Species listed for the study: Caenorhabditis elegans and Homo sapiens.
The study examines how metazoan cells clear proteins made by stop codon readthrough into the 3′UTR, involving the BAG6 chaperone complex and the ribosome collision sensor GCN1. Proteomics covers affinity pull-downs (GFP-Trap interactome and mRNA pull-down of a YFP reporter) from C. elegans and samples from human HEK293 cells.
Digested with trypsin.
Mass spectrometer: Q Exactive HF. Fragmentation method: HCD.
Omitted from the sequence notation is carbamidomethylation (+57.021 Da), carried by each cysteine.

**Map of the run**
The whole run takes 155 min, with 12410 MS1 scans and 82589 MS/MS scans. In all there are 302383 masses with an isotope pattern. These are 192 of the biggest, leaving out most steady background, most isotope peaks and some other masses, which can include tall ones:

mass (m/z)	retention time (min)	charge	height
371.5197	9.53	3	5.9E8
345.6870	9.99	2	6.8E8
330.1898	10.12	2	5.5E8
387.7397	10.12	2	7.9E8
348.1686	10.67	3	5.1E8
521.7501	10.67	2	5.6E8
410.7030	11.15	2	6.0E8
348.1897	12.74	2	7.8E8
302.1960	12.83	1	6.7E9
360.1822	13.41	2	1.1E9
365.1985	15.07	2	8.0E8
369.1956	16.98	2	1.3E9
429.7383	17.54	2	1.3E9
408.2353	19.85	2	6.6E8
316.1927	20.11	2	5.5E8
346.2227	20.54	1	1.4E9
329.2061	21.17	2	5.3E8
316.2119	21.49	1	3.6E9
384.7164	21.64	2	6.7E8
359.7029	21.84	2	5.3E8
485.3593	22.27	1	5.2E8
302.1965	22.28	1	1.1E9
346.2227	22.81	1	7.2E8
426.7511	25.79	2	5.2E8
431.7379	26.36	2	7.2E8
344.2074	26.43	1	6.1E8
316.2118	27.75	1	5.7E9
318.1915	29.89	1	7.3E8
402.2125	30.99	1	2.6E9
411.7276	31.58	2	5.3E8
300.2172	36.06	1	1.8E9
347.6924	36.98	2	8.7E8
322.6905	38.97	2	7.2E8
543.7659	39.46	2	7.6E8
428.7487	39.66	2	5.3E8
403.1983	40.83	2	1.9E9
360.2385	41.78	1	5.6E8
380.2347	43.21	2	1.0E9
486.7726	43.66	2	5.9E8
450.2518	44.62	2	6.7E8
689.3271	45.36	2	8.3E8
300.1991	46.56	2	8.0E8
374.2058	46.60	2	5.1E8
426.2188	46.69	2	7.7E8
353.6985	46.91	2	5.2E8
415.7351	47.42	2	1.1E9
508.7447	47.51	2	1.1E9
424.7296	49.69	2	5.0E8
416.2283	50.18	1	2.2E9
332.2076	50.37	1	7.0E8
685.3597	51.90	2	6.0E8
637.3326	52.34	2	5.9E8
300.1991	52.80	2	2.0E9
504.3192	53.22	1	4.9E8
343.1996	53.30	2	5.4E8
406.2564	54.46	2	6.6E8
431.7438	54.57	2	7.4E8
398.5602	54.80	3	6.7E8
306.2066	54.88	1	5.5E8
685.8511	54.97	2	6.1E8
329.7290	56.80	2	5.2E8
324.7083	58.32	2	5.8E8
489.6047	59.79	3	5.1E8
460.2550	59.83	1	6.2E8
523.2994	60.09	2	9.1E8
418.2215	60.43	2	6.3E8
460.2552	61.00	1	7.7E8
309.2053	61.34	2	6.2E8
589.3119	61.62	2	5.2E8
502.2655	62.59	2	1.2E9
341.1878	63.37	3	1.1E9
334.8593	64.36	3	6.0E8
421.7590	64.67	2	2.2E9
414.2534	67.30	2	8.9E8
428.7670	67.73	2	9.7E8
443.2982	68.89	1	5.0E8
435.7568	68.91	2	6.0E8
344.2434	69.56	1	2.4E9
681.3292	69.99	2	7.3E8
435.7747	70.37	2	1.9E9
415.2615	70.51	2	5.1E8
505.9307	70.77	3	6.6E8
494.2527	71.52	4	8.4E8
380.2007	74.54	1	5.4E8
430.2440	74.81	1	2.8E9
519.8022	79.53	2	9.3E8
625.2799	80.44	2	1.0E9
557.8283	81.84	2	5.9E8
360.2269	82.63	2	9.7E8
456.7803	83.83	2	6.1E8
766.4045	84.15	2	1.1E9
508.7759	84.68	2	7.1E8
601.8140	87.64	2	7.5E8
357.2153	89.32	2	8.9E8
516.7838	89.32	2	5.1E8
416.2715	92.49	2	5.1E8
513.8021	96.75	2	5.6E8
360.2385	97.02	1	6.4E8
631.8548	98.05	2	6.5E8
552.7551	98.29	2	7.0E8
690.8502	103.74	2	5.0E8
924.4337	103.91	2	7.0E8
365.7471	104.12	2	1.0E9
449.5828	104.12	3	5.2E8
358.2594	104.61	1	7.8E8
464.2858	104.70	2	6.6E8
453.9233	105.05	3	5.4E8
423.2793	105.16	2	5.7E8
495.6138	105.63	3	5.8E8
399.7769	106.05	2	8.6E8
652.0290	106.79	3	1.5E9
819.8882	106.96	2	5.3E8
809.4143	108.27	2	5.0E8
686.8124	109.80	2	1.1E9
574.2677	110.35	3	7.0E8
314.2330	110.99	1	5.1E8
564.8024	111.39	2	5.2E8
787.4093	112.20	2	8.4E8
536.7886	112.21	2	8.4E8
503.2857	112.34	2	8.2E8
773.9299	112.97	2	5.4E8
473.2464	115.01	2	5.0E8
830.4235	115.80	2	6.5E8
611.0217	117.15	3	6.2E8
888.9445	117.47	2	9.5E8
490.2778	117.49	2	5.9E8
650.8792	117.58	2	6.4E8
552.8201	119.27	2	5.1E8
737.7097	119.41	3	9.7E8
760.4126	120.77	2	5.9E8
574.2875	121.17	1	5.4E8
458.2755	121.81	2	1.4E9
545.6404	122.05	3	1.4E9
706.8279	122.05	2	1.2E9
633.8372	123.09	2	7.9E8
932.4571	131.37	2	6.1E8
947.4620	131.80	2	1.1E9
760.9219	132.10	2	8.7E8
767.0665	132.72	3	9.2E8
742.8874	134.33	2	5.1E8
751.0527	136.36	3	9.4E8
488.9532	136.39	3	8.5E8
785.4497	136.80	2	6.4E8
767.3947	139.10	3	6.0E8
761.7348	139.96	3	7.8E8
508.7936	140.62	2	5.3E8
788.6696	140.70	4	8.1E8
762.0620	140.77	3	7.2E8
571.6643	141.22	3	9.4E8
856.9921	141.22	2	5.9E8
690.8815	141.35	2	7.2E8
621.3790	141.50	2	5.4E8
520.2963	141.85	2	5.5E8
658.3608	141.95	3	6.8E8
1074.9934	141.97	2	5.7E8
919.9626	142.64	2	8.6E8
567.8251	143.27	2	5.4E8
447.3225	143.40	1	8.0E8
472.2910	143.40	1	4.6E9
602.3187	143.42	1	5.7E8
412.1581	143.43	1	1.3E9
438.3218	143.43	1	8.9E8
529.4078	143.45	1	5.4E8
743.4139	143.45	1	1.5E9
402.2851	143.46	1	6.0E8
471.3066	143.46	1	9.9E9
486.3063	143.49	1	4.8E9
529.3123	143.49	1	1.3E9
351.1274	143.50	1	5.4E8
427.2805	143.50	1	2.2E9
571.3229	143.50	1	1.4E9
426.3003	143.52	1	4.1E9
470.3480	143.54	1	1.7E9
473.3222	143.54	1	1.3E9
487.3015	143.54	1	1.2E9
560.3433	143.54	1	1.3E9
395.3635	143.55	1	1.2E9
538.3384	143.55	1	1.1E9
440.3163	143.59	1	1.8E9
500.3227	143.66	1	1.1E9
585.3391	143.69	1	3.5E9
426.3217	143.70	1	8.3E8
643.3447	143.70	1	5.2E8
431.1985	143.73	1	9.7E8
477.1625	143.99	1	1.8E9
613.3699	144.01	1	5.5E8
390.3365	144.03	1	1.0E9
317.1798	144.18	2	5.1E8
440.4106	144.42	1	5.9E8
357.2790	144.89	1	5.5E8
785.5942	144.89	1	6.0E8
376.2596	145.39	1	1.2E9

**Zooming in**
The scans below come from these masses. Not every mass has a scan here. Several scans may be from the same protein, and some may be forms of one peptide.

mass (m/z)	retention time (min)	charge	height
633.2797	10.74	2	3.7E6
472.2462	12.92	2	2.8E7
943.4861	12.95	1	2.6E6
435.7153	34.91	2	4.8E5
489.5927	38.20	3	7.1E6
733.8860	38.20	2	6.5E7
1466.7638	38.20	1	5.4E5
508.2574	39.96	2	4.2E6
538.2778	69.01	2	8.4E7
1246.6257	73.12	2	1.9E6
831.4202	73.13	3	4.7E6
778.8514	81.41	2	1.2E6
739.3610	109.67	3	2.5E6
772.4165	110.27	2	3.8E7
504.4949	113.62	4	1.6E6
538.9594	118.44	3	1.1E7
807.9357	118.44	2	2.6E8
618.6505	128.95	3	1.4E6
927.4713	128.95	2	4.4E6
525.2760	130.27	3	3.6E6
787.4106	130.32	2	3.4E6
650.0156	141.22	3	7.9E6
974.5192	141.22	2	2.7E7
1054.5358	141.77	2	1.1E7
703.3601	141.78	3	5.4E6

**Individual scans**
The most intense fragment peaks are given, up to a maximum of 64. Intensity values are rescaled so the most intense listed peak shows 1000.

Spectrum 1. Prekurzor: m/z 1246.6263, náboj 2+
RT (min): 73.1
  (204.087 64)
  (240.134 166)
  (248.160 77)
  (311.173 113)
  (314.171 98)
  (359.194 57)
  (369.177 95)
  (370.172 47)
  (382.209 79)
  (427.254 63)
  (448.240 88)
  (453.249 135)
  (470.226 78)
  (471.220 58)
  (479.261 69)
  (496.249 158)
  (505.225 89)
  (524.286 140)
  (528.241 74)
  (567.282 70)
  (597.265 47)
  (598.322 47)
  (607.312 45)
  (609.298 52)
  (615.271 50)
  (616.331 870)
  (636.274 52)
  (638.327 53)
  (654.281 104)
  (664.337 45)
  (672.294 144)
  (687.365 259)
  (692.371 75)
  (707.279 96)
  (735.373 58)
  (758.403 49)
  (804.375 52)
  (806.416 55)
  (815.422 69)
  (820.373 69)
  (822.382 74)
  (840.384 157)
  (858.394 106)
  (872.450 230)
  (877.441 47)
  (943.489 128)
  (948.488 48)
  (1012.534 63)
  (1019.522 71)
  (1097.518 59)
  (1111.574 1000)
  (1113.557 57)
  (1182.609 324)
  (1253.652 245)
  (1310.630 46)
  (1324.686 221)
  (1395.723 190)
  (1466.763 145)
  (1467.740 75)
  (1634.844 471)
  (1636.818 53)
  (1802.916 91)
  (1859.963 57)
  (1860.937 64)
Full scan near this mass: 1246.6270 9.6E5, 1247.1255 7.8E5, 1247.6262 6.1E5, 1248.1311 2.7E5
Proposed peptide: SVSSGAGSGPAPAAAAAAPAAGGAAPAAETK, 99%
Fragment annotation: 240.134 [internal APA] | 248.160 [y2] | 311.173 [internal APAA] | 359.194 [y3-H2O] | 369.177 [internal PAAE] | 382.209 [internal PAAAA] | 448.240 [y4] | 470.226 [internal PAAET] | 471.220 [b6-H2O] | 479.261 [internal PAPAAA] | 528.241 [b7-H2O] | 598.322 [y6-H2O] | 615.271 [b8-H2O] | 616.331 [y6] | 672.294 [b9-H2O] | 687.365 [y7] | 758.403 [y8] | 815.422 [y9] | 840.384 [b11-H2O] | 858.394 [b11] | 872.450 [y10] | 943.489 [y11] | 1097.518 [b14] | 1111.574 [y13] | 1182.609 [y14] | 1253.652 [y15] | 1310.630 [b17] | 1324.686 [y16] | 1395.723 [y17] | 1466.763 [y18] | 1634.844 [y20] | 1802.916 [y22] | 1859.963 [y23]

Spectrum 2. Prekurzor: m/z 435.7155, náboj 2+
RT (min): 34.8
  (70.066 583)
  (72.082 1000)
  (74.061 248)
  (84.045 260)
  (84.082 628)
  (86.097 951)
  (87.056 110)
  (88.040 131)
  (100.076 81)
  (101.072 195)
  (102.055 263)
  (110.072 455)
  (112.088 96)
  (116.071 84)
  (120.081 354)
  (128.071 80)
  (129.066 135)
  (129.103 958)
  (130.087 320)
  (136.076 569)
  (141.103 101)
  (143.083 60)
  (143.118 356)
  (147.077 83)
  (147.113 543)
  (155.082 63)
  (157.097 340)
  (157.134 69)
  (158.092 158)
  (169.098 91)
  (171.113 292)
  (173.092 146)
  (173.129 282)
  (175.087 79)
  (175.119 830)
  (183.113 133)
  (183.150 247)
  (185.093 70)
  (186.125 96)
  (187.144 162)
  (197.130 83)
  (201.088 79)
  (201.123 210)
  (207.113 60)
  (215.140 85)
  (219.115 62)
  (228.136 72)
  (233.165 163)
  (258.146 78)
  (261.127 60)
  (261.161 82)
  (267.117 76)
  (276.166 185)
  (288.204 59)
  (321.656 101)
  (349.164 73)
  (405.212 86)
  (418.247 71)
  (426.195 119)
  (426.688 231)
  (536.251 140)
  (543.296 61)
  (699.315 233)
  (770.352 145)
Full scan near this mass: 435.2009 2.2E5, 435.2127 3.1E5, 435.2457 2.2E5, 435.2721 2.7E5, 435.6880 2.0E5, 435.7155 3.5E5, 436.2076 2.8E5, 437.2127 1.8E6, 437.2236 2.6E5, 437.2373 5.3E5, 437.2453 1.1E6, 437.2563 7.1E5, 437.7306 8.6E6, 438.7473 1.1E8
Proposed peptide: VAYMETR with an M+1 precursor, 99%
Fragment annotation: 72.082 [imm(V)] | 74.061 [imm(T)] | 84.045 [imm(E-H2O)] | 102.055 [imm(E)] | 112.088 [imm(R-NH3)] | 136.076 [imm(Y)] | 143.118 [a2] | 158.092 [y1-NH3] | 171.113 [b2] | 175.119 [y1] | 276.166 [y2] | 405.212 [y3] | 536.251 [y4] | 699.315 [y5] | 770.352 [y6]

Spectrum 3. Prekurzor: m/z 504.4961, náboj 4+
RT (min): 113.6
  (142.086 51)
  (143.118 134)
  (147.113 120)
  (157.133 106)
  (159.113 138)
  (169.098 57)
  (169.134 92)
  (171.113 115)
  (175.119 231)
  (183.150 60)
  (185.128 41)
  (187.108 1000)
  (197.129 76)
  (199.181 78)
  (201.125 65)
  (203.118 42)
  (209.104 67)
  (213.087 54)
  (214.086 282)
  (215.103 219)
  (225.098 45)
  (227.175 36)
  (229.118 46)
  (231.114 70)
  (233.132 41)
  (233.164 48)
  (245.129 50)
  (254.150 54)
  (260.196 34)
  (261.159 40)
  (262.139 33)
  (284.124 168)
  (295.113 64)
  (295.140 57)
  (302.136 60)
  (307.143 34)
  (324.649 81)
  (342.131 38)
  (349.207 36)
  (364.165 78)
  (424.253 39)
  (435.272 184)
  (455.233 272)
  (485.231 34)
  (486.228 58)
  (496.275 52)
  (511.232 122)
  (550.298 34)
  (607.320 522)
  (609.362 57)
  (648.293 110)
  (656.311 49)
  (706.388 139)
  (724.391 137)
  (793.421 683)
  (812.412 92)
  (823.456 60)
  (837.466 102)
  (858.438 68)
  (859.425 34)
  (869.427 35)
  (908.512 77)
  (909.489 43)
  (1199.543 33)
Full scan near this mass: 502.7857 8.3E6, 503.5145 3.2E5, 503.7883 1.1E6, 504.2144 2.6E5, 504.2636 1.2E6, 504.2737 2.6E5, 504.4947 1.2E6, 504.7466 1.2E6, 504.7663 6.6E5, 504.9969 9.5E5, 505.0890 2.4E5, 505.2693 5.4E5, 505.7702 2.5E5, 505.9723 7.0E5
Proposed peptide: FM(+15.99)LLAHSPDEPIHFGCK, 90%
Fragment annotation: 147.113 [y1] | 231.114 [b2-CH4SO] | 295.113 [b2] | 307.143 [y2] | 324.649 [y5(2+)] | 364.165 [y3] | 485.231 [y8-H2O(2+)] | 511.232 [y4] | 648.293 [y5] | 1199.543 [y10]

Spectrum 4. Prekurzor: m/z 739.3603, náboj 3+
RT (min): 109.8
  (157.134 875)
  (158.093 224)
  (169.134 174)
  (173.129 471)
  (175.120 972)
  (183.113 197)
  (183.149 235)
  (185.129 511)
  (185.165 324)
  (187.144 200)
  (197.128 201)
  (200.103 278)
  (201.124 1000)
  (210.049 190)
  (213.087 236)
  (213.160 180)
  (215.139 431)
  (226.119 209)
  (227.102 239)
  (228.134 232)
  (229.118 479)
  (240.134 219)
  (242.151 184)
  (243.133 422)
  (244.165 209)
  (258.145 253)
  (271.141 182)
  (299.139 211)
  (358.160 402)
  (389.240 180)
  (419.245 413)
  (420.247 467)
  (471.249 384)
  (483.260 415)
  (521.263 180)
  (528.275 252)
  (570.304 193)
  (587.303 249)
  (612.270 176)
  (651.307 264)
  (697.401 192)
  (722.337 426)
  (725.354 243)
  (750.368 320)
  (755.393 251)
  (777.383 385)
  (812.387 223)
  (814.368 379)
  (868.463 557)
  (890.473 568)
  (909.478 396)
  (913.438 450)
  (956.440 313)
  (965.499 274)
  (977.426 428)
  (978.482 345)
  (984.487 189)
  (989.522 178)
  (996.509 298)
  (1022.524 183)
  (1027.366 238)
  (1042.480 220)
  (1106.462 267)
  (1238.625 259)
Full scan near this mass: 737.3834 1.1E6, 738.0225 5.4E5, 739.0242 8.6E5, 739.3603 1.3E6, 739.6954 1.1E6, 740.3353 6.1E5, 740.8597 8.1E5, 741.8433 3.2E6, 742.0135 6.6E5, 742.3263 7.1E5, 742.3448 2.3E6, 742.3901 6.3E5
Proposed peptide: ALIERNPDSLEYYDM(+15.99)LEK with an M+1 precursor, 99%
Fragment annotation: 157.134 [a2] | 185.129 [b2] | 258.145 [y2-H2O] | 389.240 [y3] | 587.303 [y5-CH4SO] | 651.307 [y5] | 697.401 [b6] | 750.368 [y6-CH4SO] | 814.368 [y6] | 909.478 [b8] | 977.426 [y7] | 978.482 [b9-H2O] | 996.509 [b9] | 1106.462 [y8] | 1238.625 [b11]

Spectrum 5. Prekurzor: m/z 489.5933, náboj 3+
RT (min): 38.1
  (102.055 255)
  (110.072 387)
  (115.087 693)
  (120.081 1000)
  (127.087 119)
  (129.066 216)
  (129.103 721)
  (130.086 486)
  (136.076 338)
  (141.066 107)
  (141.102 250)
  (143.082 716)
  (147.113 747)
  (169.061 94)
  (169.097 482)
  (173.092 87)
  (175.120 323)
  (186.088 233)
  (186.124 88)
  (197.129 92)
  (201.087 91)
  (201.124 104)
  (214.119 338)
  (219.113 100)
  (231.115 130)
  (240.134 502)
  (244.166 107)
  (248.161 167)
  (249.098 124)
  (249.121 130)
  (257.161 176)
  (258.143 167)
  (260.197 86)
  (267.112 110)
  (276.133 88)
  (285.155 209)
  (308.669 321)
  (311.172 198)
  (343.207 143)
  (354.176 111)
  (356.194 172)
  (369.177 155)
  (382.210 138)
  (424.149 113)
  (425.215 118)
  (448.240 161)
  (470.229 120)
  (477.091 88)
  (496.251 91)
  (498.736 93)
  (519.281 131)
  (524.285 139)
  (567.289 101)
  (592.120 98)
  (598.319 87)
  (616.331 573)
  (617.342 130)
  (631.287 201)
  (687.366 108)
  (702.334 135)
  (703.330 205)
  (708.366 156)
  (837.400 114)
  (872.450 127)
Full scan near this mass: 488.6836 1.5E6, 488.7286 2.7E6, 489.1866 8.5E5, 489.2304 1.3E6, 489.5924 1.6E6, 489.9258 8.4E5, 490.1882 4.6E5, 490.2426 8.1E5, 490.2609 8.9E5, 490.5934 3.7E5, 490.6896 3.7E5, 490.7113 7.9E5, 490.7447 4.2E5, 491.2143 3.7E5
Compared with scan 1, the neutral mass is about 1025.48 Da lighter. Recurring here: scan 1's y2, y4, y6, y7 and y10. Moved by the same mass: that scan's b17 to 285.155 (b4 here).
Proposed peptide: AAAAAPAAGGAAPAAETK, 99%
Fragment annotation: 102.055 [imm(E)] | 115.087 [a2] | 129.103 [y1-H2O] | 130.086 [y1-NH3] | 143.082 [b2] | 147.113 [y1] | 186.088 [internal AGG] | 186.124 [a3] | 214.119 [b3] | 240.134 [internal AAP] | 248.161 [y2] | 257.161 [a4] | 285.155 [b4] | 308.669 [y6(2+)] | 311.172 [internal AAAP] | 354.176 [internal PAAGG] | 356.194 [b5] | 369.177 [internal PAAE] | 425.215 [internal PAAGGA] | 448.240 [y4] | 519.281 [y5] | 524.285 [b7] | 598.319 [y6-H2O] | 616.331 [y6] | 687.366 [y7] | 872.450 [y10]

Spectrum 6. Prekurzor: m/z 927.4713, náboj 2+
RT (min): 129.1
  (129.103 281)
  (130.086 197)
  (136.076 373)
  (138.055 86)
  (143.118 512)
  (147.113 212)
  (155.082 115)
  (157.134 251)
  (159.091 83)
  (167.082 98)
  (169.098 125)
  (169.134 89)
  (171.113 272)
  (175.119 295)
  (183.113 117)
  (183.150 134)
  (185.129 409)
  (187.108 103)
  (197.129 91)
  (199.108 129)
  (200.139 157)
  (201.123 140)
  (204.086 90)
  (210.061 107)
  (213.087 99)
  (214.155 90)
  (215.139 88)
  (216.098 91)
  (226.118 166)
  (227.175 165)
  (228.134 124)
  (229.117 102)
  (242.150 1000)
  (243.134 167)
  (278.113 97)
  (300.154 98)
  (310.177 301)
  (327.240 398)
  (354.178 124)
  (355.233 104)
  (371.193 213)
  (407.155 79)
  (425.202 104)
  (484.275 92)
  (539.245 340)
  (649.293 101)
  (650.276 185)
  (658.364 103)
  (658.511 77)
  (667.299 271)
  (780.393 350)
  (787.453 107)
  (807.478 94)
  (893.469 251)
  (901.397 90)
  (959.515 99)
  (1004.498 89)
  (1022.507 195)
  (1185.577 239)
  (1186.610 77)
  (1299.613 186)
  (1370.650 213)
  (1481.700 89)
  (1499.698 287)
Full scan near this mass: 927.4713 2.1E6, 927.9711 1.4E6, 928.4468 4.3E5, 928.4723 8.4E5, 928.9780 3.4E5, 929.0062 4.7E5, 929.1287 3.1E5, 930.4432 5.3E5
Proposed peptide: LAGIEANYELLQNDYK, 99%
Fragment annotation: 129.103 [y1-H2O] | 130.086 [y1-NH3] | 136.076 [imm(Y)] | 143.118 [internal GI-CO] | 147.113 [y1] | 157.134 [a2] | 171.113 [internal GI] | 185.129 [b2] | 214.155 [a3] | 215.139 [internal IE-CO] | 227.175 [internal LL] | 242.150 [b3] | 243.134 [internal IE] | 278.113 [internal NY] | 300.154 [internal GIE] | 310.177 [y2] | 327.240 [a4] | 355.233 [b4] | 371.193 [internal AGIE] | 407.155 [internal NYE] | 425.202 [y3] | 484.275 [b5] | 539.245 [y4] | 649.293 [y5-H2O] | 650.276 [y5-NH3] | 667.299 [y5] | 780.393 [y6] | 893.469 [y7] | 1004.498 [y8-H2O] | 1022.507 [y8] | 1185.577 [y9] | 1299.613 [y10] | 1370.650 [y11] | 1481.700 [y12-H2O] | 1499.698 [y12]

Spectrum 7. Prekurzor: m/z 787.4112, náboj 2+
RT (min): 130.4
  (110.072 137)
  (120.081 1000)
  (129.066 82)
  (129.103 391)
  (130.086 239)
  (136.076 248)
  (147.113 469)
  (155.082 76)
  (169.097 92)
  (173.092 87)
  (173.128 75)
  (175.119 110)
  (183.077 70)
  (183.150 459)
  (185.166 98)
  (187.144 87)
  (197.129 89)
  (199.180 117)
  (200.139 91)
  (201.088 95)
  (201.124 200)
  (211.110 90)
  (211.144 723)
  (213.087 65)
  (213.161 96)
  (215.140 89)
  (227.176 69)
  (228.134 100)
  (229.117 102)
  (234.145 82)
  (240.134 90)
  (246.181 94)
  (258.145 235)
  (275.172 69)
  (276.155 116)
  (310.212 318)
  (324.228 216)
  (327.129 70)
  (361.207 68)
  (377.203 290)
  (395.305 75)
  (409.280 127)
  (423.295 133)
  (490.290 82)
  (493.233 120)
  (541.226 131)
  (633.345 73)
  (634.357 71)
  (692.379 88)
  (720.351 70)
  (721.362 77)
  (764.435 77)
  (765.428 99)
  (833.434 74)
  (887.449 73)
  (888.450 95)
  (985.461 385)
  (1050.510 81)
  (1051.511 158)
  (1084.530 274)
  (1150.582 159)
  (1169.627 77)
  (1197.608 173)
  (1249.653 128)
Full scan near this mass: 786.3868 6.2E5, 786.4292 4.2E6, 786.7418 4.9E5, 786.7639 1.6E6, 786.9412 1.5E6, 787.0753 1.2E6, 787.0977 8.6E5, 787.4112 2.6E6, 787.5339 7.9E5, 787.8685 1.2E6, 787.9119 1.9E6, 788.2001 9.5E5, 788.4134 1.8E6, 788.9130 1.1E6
Proposed peptide: DLERDLQDVITEK, 99%
Fragment annotation: 129.103 [y1-H2O] | 130.086 [y1-NH3] | 147.113 [y1] | 201.124 [a2] | 211.110 [b2-H2O] | 229.117 [b2] | 258.145 [y2-H2O] | 276.155 [y2] | 377.203 [y3] | 490.290 [y4] | 493.233 [b8(2+)] | 985.461 [b8] | 1084.530 [b9] | 1197.608 [b10]

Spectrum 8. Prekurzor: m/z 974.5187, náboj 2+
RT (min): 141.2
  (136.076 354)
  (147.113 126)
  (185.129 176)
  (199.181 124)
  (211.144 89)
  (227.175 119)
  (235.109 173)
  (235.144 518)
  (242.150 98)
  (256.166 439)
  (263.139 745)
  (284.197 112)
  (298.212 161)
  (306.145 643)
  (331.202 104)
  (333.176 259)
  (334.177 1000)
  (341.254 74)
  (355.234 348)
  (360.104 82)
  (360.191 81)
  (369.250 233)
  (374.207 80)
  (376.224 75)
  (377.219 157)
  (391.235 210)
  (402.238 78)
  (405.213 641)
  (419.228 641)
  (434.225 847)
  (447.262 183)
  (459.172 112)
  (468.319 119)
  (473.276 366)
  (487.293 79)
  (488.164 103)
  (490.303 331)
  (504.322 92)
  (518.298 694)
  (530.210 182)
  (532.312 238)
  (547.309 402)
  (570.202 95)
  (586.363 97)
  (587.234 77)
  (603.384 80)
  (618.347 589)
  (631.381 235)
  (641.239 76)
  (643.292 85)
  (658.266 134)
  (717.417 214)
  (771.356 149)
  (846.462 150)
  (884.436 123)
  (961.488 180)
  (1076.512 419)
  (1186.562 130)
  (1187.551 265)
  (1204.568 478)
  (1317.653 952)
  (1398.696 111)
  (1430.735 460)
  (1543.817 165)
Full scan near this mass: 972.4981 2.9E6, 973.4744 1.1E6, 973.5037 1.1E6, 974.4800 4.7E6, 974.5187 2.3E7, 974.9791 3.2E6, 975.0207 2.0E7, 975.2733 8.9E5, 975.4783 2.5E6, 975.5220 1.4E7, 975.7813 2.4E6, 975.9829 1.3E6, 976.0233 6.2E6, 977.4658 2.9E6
Proposed peptide: VYAALILQDDEVAITGEK, 99%
Fragment annotation: 136.076 [imm(Y)] | 147.113 [y1] | 185.129 [internal AL] | 199.181 [internal LI-CO] | 227.175 [internal LI] | 235.109 [internal YA] | 235.144 [a2] | 242.150 [internal LQ] | 256.166 [internal AAL] | 263.139 [b2] | 284.197 [internal VAI] | 298.212 [internal ALI] | 306.145 [internal YAA] | 333.176 [y3] | 334.177 [b3] | 355.234 [internal ILQ] | 360.104 [internal DDE] | 369.250 [internal AALI] | 377.219 [a4] | 405.213 [b4] | 419.228 [internal YAAL] | 434.225 [y4] | 459.172 [internal DDEV] | 468.319 [internal LILQ] | 488.164 [internal QDDE] | 490.303 [a5] | 518.298 [b5] | 547.309 [y5] | 603.384 [a6] | 618.347 [y6] | 631.381 [b6] | 717.417 [y7] | 846.462 [y8] | 961.488 [y9] | 1076.512 [y10] | 1186.562 [y11-H2O] | 1187.551 [y11-NH3] | 1204.568 [y11] | 1317.653 [y12] | 1430.735 [y13] | 1543.817 [y14]

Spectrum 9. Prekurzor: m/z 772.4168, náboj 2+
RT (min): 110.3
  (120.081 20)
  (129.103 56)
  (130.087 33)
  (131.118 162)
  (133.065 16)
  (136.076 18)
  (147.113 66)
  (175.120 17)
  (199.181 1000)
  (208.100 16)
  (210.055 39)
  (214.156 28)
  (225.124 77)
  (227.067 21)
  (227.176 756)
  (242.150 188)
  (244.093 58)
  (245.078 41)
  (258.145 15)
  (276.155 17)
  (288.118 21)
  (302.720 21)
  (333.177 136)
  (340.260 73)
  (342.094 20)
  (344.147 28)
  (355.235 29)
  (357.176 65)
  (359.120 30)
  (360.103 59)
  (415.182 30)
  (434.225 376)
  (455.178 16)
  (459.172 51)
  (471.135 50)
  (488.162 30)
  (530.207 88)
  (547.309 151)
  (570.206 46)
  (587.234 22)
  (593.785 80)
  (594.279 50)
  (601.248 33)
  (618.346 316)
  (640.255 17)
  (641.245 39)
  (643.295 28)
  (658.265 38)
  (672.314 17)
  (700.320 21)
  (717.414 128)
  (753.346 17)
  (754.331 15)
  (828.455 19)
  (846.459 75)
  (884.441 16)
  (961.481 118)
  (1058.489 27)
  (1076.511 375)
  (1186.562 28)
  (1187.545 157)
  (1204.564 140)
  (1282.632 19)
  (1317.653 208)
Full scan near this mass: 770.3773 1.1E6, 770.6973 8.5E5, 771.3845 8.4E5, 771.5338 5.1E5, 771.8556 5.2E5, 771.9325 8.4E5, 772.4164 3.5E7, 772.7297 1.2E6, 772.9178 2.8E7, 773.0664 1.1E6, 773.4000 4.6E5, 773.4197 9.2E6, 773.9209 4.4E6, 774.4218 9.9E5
Relative to scan 8, this peptide measures about 404.20 Da lighter. The peaks in common include scan 8's y5, y6, y7, y8, y9, y10, y11 and y12. Moved by the same mass: scan 8's b6 to 227.176 (b2 here).
Proposed peptide: LILQDDEVAITGEK, 99%
Fragment annotation: 129.103 [y1-H2O] | 130.087 [y1-NH3] | 147.113 [y1] | 199.181 [a2] | 214.156 [internal LQ-CO] | 227.067 [internal DE-H2O] | 227.176 [b2] | 242.150 [internal LQ] | 244.093 [internal QD] | 245.078 [internal DE] | 258.145 [y2-H2O] | 276.155 [y2] | 288.118 [internal TGE] | 333.177 [y3] | 340.260 [b3] | 342.094 [internal DDE-H2O] | 344.147 [internal DEV] | 355.235 [internal ILQ] | 357.176 [internal LQD] | 359.120 [internal QDD] | 360.103 [internal DDE] | 415.182 [internal DEVA] | 434.225 [y4] | 459.172 [internal DDEV] | 488.162 [internal QDDE] | 547.309 [y5] | 593.785 [y11-H2O(2+)] | 594.279 [y11-NH3(2+)] | 618.346 [y6] | 717.414 [y7] | 846.459 [y8] | 961.481 [y9] | 1076.511 [y10] | 1186.562 [y11-H2O] | 1187.545 [y11-NH3] | 1204.564 [y11] | 1317.653 [y12]

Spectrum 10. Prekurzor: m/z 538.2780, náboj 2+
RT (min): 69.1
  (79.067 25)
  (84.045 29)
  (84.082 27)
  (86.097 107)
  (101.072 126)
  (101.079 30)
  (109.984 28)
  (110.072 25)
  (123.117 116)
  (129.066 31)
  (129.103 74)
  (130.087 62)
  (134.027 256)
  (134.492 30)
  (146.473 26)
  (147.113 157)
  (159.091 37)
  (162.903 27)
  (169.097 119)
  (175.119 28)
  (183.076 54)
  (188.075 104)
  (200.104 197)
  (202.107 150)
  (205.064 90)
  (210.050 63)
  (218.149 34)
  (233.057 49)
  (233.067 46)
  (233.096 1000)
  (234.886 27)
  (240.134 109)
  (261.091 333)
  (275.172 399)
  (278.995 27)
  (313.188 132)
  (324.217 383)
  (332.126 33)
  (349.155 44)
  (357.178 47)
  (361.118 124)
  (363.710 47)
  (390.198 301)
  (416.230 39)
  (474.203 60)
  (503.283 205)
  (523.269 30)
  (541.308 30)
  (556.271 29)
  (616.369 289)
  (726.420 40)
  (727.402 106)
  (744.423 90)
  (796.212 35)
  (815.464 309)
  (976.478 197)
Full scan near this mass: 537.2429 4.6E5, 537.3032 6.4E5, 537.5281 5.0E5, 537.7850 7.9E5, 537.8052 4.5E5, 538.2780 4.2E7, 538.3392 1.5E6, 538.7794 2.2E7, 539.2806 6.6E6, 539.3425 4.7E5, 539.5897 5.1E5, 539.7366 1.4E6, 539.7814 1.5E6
Proposed peptide: (+42.01)-M(+15.99)AAIQDGLAK, 30%; else (+42.01)-M(+15.99)AAQIDGLAK, 25%
The peaks leave doubt about the order of one residue pair.
Fragment annotation for the first candidate: 84.045 [imm(Q-NH3)] | 84.082 [imm(K-NH3)] | 86.097 [imm(L/I)] | 101.072 [imm(Q)] | 129.103 [y1-H2O] | 130.087 [y1-NH3] | 147.113 [y1] | 218.149 [y2] | 233.096 [a2] | 261.091 [b2] | 313.188 [internal AIQ] | 332.126 [b3] | 357.178 [internal IQD] | 363.710 [y7-H2O(2+)] | 503.283 [y5] | 726.420 [y7-H2O] | 727.402 [y7-NH3] | 744.423 [y7] | 815.464 [y8]

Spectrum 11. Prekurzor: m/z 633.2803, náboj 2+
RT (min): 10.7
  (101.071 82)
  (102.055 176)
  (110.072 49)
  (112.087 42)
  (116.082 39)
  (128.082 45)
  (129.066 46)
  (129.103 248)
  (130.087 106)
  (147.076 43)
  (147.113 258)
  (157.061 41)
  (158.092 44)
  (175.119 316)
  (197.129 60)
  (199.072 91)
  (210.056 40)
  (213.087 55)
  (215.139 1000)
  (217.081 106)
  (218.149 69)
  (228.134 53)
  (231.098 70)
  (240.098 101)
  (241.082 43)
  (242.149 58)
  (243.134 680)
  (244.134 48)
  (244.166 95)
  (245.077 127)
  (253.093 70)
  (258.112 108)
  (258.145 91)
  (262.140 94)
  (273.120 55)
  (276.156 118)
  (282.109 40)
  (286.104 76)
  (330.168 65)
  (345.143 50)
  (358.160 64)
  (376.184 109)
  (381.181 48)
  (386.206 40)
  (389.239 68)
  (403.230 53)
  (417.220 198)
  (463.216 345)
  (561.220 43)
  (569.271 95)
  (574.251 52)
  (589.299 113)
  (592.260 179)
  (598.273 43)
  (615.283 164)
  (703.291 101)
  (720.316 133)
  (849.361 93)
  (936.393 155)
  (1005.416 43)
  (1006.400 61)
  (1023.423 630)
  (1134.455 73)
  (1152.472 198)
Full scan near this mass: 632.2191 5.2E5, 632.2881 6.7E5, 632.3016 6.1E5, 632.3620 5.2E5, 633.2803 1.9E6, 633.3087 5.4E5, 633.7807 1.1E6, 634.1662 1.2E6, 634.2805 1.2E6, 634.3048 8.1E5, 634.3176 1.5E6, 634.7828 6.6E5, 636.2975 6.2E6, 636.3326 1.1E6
Proposed peptide: IESSEQESNDK, 99%
Fragment annotation: 101.071 [imm(Q)] | 102.055 [imm(E)] | 129.103 [y1-H2O] | 130.087 [y1-NH3] | 147.113 [y1] | 199.072 [internal ES-H2O] | 215.139 [a2] | 217.081 [internal ES] | 243.134 [b2] | 262.140 [y2] | 330.168 [b3] | 345.143 [internal SEQ] | 376.184 [y3] | 463.216 [y4] | 574.251 [y5-H2O] | 592.260 [y5] | 703.291 [y6-NH3] | 720.316 [y6] | 849.361 [y7] | 936.393 [y8] | 1005.416 [y9-H2O] | 1006.400 [y9-NH3] | 1023.423 [y9] | 1134.455 [y10-H2O] | 1152.472 [y10]

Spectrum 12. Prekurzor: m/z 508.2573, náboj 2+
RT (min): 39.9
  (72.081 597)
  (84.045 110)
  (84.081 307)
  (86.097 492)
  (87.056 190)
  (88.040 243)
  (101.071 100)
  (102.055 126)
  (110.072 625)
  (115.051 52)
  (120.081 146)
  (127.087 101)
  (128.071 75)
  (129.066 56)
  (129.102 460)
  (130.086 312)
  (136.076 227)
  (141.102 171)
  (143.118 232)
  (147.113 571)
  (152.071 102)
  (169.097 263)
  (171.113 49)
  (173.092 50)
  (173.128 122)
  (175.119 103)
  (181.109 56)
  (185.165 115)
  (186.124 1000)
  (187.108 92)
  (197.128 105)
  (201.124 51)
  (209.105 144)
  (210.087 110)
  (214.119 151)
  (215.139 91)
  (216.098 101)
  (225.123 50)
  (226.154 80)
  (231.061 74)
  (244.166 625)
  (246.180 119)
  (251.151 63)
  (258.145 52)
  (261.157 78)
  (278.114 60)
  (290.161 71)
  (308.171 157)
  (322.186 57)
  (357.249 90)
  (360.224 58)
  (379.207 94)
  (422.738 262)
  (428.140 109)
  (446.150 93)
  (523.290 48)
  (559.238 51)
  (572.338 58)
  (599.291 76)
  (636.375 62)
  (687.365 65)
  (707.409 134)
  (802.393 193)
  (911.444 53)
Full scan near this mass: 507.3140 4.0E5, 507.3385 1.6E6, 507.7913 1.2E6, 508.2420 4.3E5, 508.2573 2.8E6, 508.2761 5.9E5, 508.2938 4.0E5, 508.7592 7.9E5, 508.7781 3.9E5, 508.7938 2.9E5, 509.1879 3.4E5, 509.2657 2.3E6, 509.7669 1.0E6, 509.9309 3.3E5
Proposed peptide: NVDDSQLPK, 99%
Fragment annotation: 72.081 [imm(V)] | 84.045 [imm(Q-NH3)] | 84.081 [imm(K-NH3)] | 86.097 [imm(L/I)] | 87.056 [a1] | 88.040 [imm(D)] | 101.071 [imm(Q)] | 129.102 [y1-H2O] | 130.086 [y1-NH3] | 147.113 [y1] | 186.124 [a2] | 214.119 [b2] | 216.098 [internal SQ] | 226.154 [y2-H2O] | 231.061 [internal DD] | 244.166 [y2] | 357.249 [y3] | 446.150 [internal DDSQ] | 572.338 [y5] | 687.365 [y6] | 802.393 [y7]
Likely co-fragmented peptide: AVHALYNVK, charge 2, m/z 507.79; its peaks: 171.113 [b2] | 246.180 [y2] | 308.171 [b3] | 360.224 [y3] | 379.207 [b4] | 523.290 [y4] | 636.375 [y5] | 707.409 [y6]

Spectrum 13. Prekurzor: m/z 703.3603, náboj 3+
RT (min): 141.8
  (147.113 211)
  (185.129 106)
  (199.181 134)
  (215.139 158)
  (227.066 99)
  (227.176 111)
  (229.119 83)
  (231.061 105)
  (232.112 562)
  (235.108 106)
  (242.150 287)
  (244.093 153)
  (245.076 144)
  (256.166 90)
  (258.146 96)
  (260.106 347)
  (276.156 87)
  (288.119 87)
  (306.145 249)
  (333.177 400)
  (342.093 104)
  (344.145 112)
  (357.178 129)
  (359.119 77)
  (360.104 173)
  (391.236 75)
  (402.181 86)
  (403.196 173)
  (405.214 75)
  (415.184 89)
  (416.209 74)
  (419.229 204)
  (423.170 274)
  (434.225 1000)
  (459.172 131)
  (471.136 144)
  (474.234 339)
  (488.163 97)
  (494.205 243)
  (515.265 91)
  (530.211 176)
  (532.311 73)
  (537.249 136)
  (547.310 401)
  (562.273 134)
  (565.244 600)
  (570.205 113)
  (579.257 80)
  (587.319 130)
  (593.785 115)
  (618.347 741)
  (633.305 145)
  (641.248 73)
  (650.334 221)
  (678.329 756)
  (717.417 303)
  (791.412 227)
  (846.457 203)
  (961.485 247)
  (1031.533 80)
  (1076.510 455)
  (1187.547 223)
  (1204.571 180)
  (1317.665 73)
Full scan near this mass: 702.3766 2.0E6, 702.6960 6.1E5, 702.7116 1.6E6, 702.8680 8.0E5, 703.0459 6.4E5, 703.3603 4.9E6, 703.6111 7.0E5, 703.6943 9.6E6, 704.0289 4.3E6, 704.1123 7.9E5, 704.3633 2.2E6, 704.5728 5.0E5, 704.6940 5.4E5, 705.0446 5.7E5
Relative to scan 8, this peptide measures about 160.04 Da heavier. Shared peaks include that scan's y5, y6, y7, y8, y9, y10, y11 and y12. Shifted by that mass: that scan's b2 to 423.170 (b3 here), b3 to 494.205 (b4 here), b4 to 565.244 (b5 here), b5 to 678.329 (b6 here), b6 to 791.412 (b7 here).
Proposed peptide: CVYAALILQDDEVAITGEK, 99%
Fragment annotation: 147.113 [y1] | 185.129 [internal AL] | 199.181 [internal LI-CO] | 215.139 [internal IT] | 227.066 [internal DE-H2O] | 227.176 [internal LI] | 229.119 [internal EV] | 231.061 [internal DD] | 232.112 [a2] | 235.108 [internal YA] | 242.150 [internal LQ] | 244.093 [internal QD] | 245.076 [internal DE] | 256.166 [internal AAL] | 258.146 [y2-H2O] | 260.106 [b2] | 276.156 [y2] | 288.119 [internal TGE] | 306.145 [internal YAA] | 333.177 [y3] | 342.093 [internal DDE-H2O] | 344.145 [internal DEV] | 357.178 [internal LQD] | 359.119 [internal QDD] | 360.104 [internal DDE] | 405.214 [internal VYAA] | 415.184 [internal DEVA] | 419.229 [internal YAAL] | 423.170 [b3] | 434.225 [y4] | 459.172 [internal DDEV] | 488.163 [internal QDDE] | 494.205 [b4] | 537.249 [a5] | 547.310 [y5] | 565.244 [b5] | 593.785 [y11-H2O(2+)] | 618.347 [y6] | 650.334 [a6] | 678.329 [b6] | 717.417 [y7] | 791.412 [b7] | 846.457 [y8] | 961.485 [y9] | 1076.510 [y10] | 1187.547 [y11-NH3] | 1204.571 [y11] | 1317.665 [y12]

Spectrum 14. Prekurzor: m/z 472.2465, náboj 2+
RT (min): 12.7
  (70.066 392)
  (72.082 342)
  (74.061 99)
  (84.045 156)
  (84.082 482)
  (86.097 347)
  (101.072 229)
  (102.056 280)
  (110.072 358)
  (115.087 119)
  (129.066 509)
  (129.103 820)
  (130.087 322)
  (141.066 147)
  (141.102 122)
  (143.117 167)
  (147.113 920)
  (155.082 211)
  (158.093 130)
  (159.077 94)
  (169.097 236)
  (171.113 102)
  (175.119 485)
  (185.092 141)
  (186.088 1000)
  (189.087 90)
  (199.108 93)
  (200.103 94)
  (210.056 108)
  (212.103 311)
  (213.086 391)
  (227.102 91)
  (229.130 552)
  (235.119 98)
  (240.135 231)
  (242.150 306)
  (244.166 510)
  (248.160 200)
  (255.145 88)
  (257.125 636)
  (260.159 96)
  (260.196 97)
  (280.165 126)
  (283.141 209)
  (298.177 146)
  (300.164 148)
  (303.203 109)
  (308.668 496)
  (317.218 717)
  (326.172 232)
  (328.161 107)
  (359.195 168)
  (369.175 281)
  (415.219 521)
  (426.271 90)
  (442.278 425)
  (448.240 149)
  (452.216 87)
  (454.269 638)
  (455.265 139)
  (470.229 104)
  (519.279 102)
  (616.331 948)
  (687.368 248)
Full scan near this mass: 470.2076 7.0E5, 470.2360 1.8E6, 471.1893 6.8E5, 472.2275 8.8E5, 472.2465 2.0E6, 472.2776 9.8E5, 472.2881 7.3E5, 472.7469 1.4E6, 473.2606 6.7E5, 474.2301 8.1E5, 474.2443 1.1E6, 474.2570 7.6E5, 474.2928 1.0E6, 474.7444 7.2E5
Relative to scan 5, the neutral mass is about 523.28 Da lighter. The peaks in common include scan 5's y1, y2, y4, y5, y6, y6(2+) and y7.
Proposed peptide: AGGAAPAAETK, 99%
Fragment annotation: 70.066 [imm(P)] | 74.061 [imm(T)] | 84.045 [imm(E-H2O)] | 84.082 [imm(K-NH3)] | 101.072 [a2] | 102.056 [imm(E)] | 129.066 [b2] | 129.103 [y1-H2O] | 130.087 [y1-NH3] | 147.113 [y1] | 158.093 [a3] | 186.088 [b3] | 200.103 [internal GAA] | 229.130 [a4] | 240.135 [internal AAP] | 248.160 [y2] | 257.125 [b4] | 300.164 [a5] | 308.668 [y6(2+)] | 328.161 [b5] | 359.195 [y3-H2O] | 369.175 [internal PAAE] | 448.240 [y4] | 519.279 [y5] | 616.331 [y6] | 687.368 [y7]

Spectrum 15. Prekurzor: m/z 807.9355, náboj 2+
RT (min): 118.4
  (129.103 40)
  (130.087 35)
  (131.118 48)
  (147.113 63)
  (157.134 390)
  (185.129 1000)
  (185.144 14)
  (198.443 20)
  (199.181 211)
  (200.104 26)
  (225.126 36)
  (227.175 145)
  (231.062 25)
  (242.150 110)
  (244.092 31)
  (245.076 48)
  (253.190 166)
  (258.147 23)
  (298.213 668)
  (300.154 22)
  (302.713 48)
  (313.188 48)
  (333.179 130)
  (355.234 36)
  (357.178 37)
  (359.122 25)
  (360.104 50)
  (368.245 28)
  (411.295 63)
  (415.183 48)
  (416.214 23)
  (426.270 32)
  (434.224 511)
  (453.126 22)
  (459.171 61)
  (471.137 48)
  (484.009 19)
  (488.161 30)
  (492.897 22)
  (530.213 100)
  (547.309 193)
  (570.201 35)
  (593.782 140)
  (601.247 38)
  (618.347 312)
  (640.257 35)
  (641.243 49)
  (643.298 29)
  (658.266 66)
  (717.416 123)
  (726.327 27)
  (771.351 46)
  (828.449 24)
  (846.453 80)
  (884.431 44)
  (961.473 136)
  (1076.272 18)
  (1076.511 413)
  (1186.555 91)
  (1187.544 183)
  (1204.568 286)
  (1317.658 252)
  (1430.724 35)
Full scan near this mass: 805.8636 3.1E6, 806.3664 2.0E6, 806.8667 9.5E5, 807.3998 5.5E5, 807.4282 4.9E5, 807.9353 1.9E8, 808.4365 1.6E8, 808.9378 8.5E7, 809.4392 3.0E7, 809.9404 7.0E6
Compared with scan 9, this peptide measures about 71.04 Da heavier. Shared peaks include scan 9's y4, y5, y6, y7, y8, y10, y11 and y12. Moved by the same mass: scan 9's b2 to 298.213 (b3 here), b3 to 411.295 (b4 here).
Proposed peptide: ALILQDDEVAITGEK, 99%
Fragment annotation: 129.103 [y1-H2O] | 130.087 [y1-NH3] | 147.113 [y1] | 157.134 [a2] | 185.129 [b2] | 199.181 [internal LI-CO] | 227.175 [internal LI] | 231.062 [internal DD] | 242.150 [internal LQ] | 244.092 [internal QD] | 245.076 [internal DE] | 258.147 [y2-H2O] | 298.213 [b3] | 300.154 [internal EVA] | 333.179 [y3] | 355.234 [internal ILQ] | 357.178 [internal LQD] | 359.122 [internal QDD] | 360.104 [internal DDE] | 411.295 [b4] | 415.183 [internal DEVA] | 416.214 [y4-H2O] | 434.224 [y4] | 459.171 [internal DDEV] | 488.161 [internal QDDE] | 547.309 [y5] | 593.782 [y11-H2O(2+)] | 618.347 [y6] | 717.416 [y7] | 828.449 [y8-H2O] | 846.453 [y8] | 1076.511 [y10] | 1186.555 [y11-H2O] | 1187.544 [y11-NH3] | 1204.568 [y11] | 1317.658 [y12] | 1430.724 [y13]

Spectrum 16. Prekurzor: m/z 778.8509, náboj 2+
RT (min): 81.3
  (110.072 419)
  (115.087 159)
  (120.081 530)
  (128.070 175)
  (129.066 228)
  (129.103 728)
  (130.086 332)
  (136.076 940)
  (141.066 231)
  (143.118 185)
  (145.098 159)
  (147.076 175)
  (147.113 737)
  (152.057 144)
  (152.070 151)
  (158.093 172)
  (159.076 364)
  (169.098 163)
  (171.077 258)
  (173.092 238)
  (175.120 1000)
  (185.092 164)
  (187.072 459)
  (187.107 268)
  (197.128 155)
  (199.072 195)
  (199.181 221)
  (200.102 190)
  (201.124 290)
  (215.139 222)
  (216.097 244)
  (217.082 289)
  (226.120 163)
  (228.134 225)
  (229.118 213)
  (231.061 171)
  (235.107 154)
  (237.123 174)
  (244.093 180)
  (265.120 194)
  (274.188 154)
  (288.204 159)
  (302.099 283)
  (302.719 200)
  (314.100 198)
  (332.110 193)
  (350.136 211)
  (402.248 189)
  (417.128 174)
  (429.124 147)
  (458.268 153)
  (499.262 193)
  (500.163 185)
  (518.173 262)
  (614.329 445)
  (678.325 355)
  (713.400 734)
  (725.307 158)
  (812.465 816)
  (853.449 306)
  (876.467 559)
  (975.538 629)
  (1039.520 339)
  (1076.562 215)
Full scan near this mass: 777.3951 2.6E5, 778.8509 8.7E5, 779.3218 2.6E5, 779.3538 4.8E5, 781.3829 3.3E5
Proposed peptide: ADDDTYVVM(+15.99)ENLR, 99%
Fragment annotation: 136.076 [imm(Y)] | 158.093 [y1-NH3] | 159.076 [a2] | 175.120 [y1] | 187.072 [b2] | 288.204 [y2] | 302.099 [b3] | 314.100 [internal DDT-H2O] | 332.110 [internal DDT] | 402.248 [y3] | 417.128 [b4] | 500.163 [b5-H2O] | 518.173 [b5] | 614.329 [y5-CH4SO] | 678.325 [y5] | 713.400 [y6-CH4SO] | 812.465 [y7-CH4SO] | 876.467 [y7] | 1039.520 [y8]

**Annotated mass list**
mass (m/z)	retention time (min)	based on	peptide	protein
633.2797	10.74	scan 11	IESSEQESNDK	let-502
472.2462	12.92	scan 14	AGGAAPAAETK	rplp-1
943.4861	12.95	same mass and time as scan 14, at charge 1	AGGAAPAAETK	rplp-1
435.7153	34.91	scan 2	VAYMETR with an M+1 precursor	hpo-29
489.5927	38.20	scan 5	AAAAAPAAGGAAPAAETK	rplp-1
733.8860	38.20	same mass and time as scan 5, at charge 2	AAAAAPAAGGAAPAAETK	rplp-1
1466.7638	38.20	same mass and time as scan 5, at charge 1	AAAAAPAAGGAAPAAETK	rplp-1
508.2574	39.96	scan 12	NVDDSQLPK	let-502
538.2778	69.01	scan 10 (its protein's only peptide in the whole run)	(+42.01)-M(+15.99)AAIQDGLAK (only a guess)	SCG3, if the peptide is right (rests on one peptide)
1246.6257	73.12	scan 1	SVSSGAGSGPAPAAAAAAPAAGGAAPAAETK	rplp-1
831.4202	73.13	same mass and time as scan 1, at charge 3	SVSSGAGSGPAPAAAAAAPAAGGAAPAAETK	rplp-1
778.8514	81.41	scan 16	ADDDTYVVM(+15.99)ENLR	C38H2.2
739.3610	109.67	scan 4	ALIERNPDSLEYYDM(+15.99)LEK with an M+1 precursor	hpo-29
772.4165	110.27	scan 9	LILQDDEVAITGEK	rplp-1
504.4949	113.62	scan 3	FM(+15.99)LLAHSPDEPIHFGCK	C38H2.2
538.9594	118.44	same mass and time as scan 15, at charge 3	ALILQDDEVAITGEK	rplp-1
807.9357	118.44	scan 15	ALILQDDEVAITGEK	rplp-1
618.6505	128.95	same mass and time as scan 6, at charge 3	LAGIEANYELLQNDYK	let-502
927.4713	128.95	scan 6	LAGIEANYELLQNDYK	let-502
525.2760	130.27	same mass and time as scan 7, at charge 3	DLERDLQDVITEK	let-502
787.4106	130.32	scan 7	DLERDLQDVITEK	let-502
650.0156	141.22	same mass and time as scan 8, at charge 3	VYAALILQDDEVAITGEK	rplp-1
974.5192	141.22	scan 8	VYAALILQDDEVAITGEK	rplp-1
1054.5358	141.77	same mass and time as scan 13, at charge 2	CVYAALILQDDEVAITGEK	rplp-1
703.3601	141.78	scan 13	CVYAALILQDDEVAITGEK	rplp-1

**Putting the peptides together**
- Scans 1, 5, 8, 9, 13, 14 and 15: 7 peptides of Large ribosomal subunit protein P1 (rplp-1, P91913). These scans cover residues 9-27 and 62-92 of its 111 residues.
- Scans 2 and 4: 2 peptides of N-alpha-acetyltransferase 16, NatA auxiliary subunit (hpo-29, Q8WTL6). These scans cover residues 229-235 and 254-271 of its 852 residues.
- Scans 3 and 16: 2 peptides of Glycoprotein-N-acetylgalactosamine 3-beta-galactosyltransferase 1 (C38H2.2, Q18515). These scans cover residues 185-214 of its 389 residues.
- Scans 6, 7, 11 and 12: 4 peptides of Rho-associated protein kinase let-502 (let-502, P92199). These scans cover residues 655-670, 678-690, 805-815 and 1016-1024 of its 1173 residues.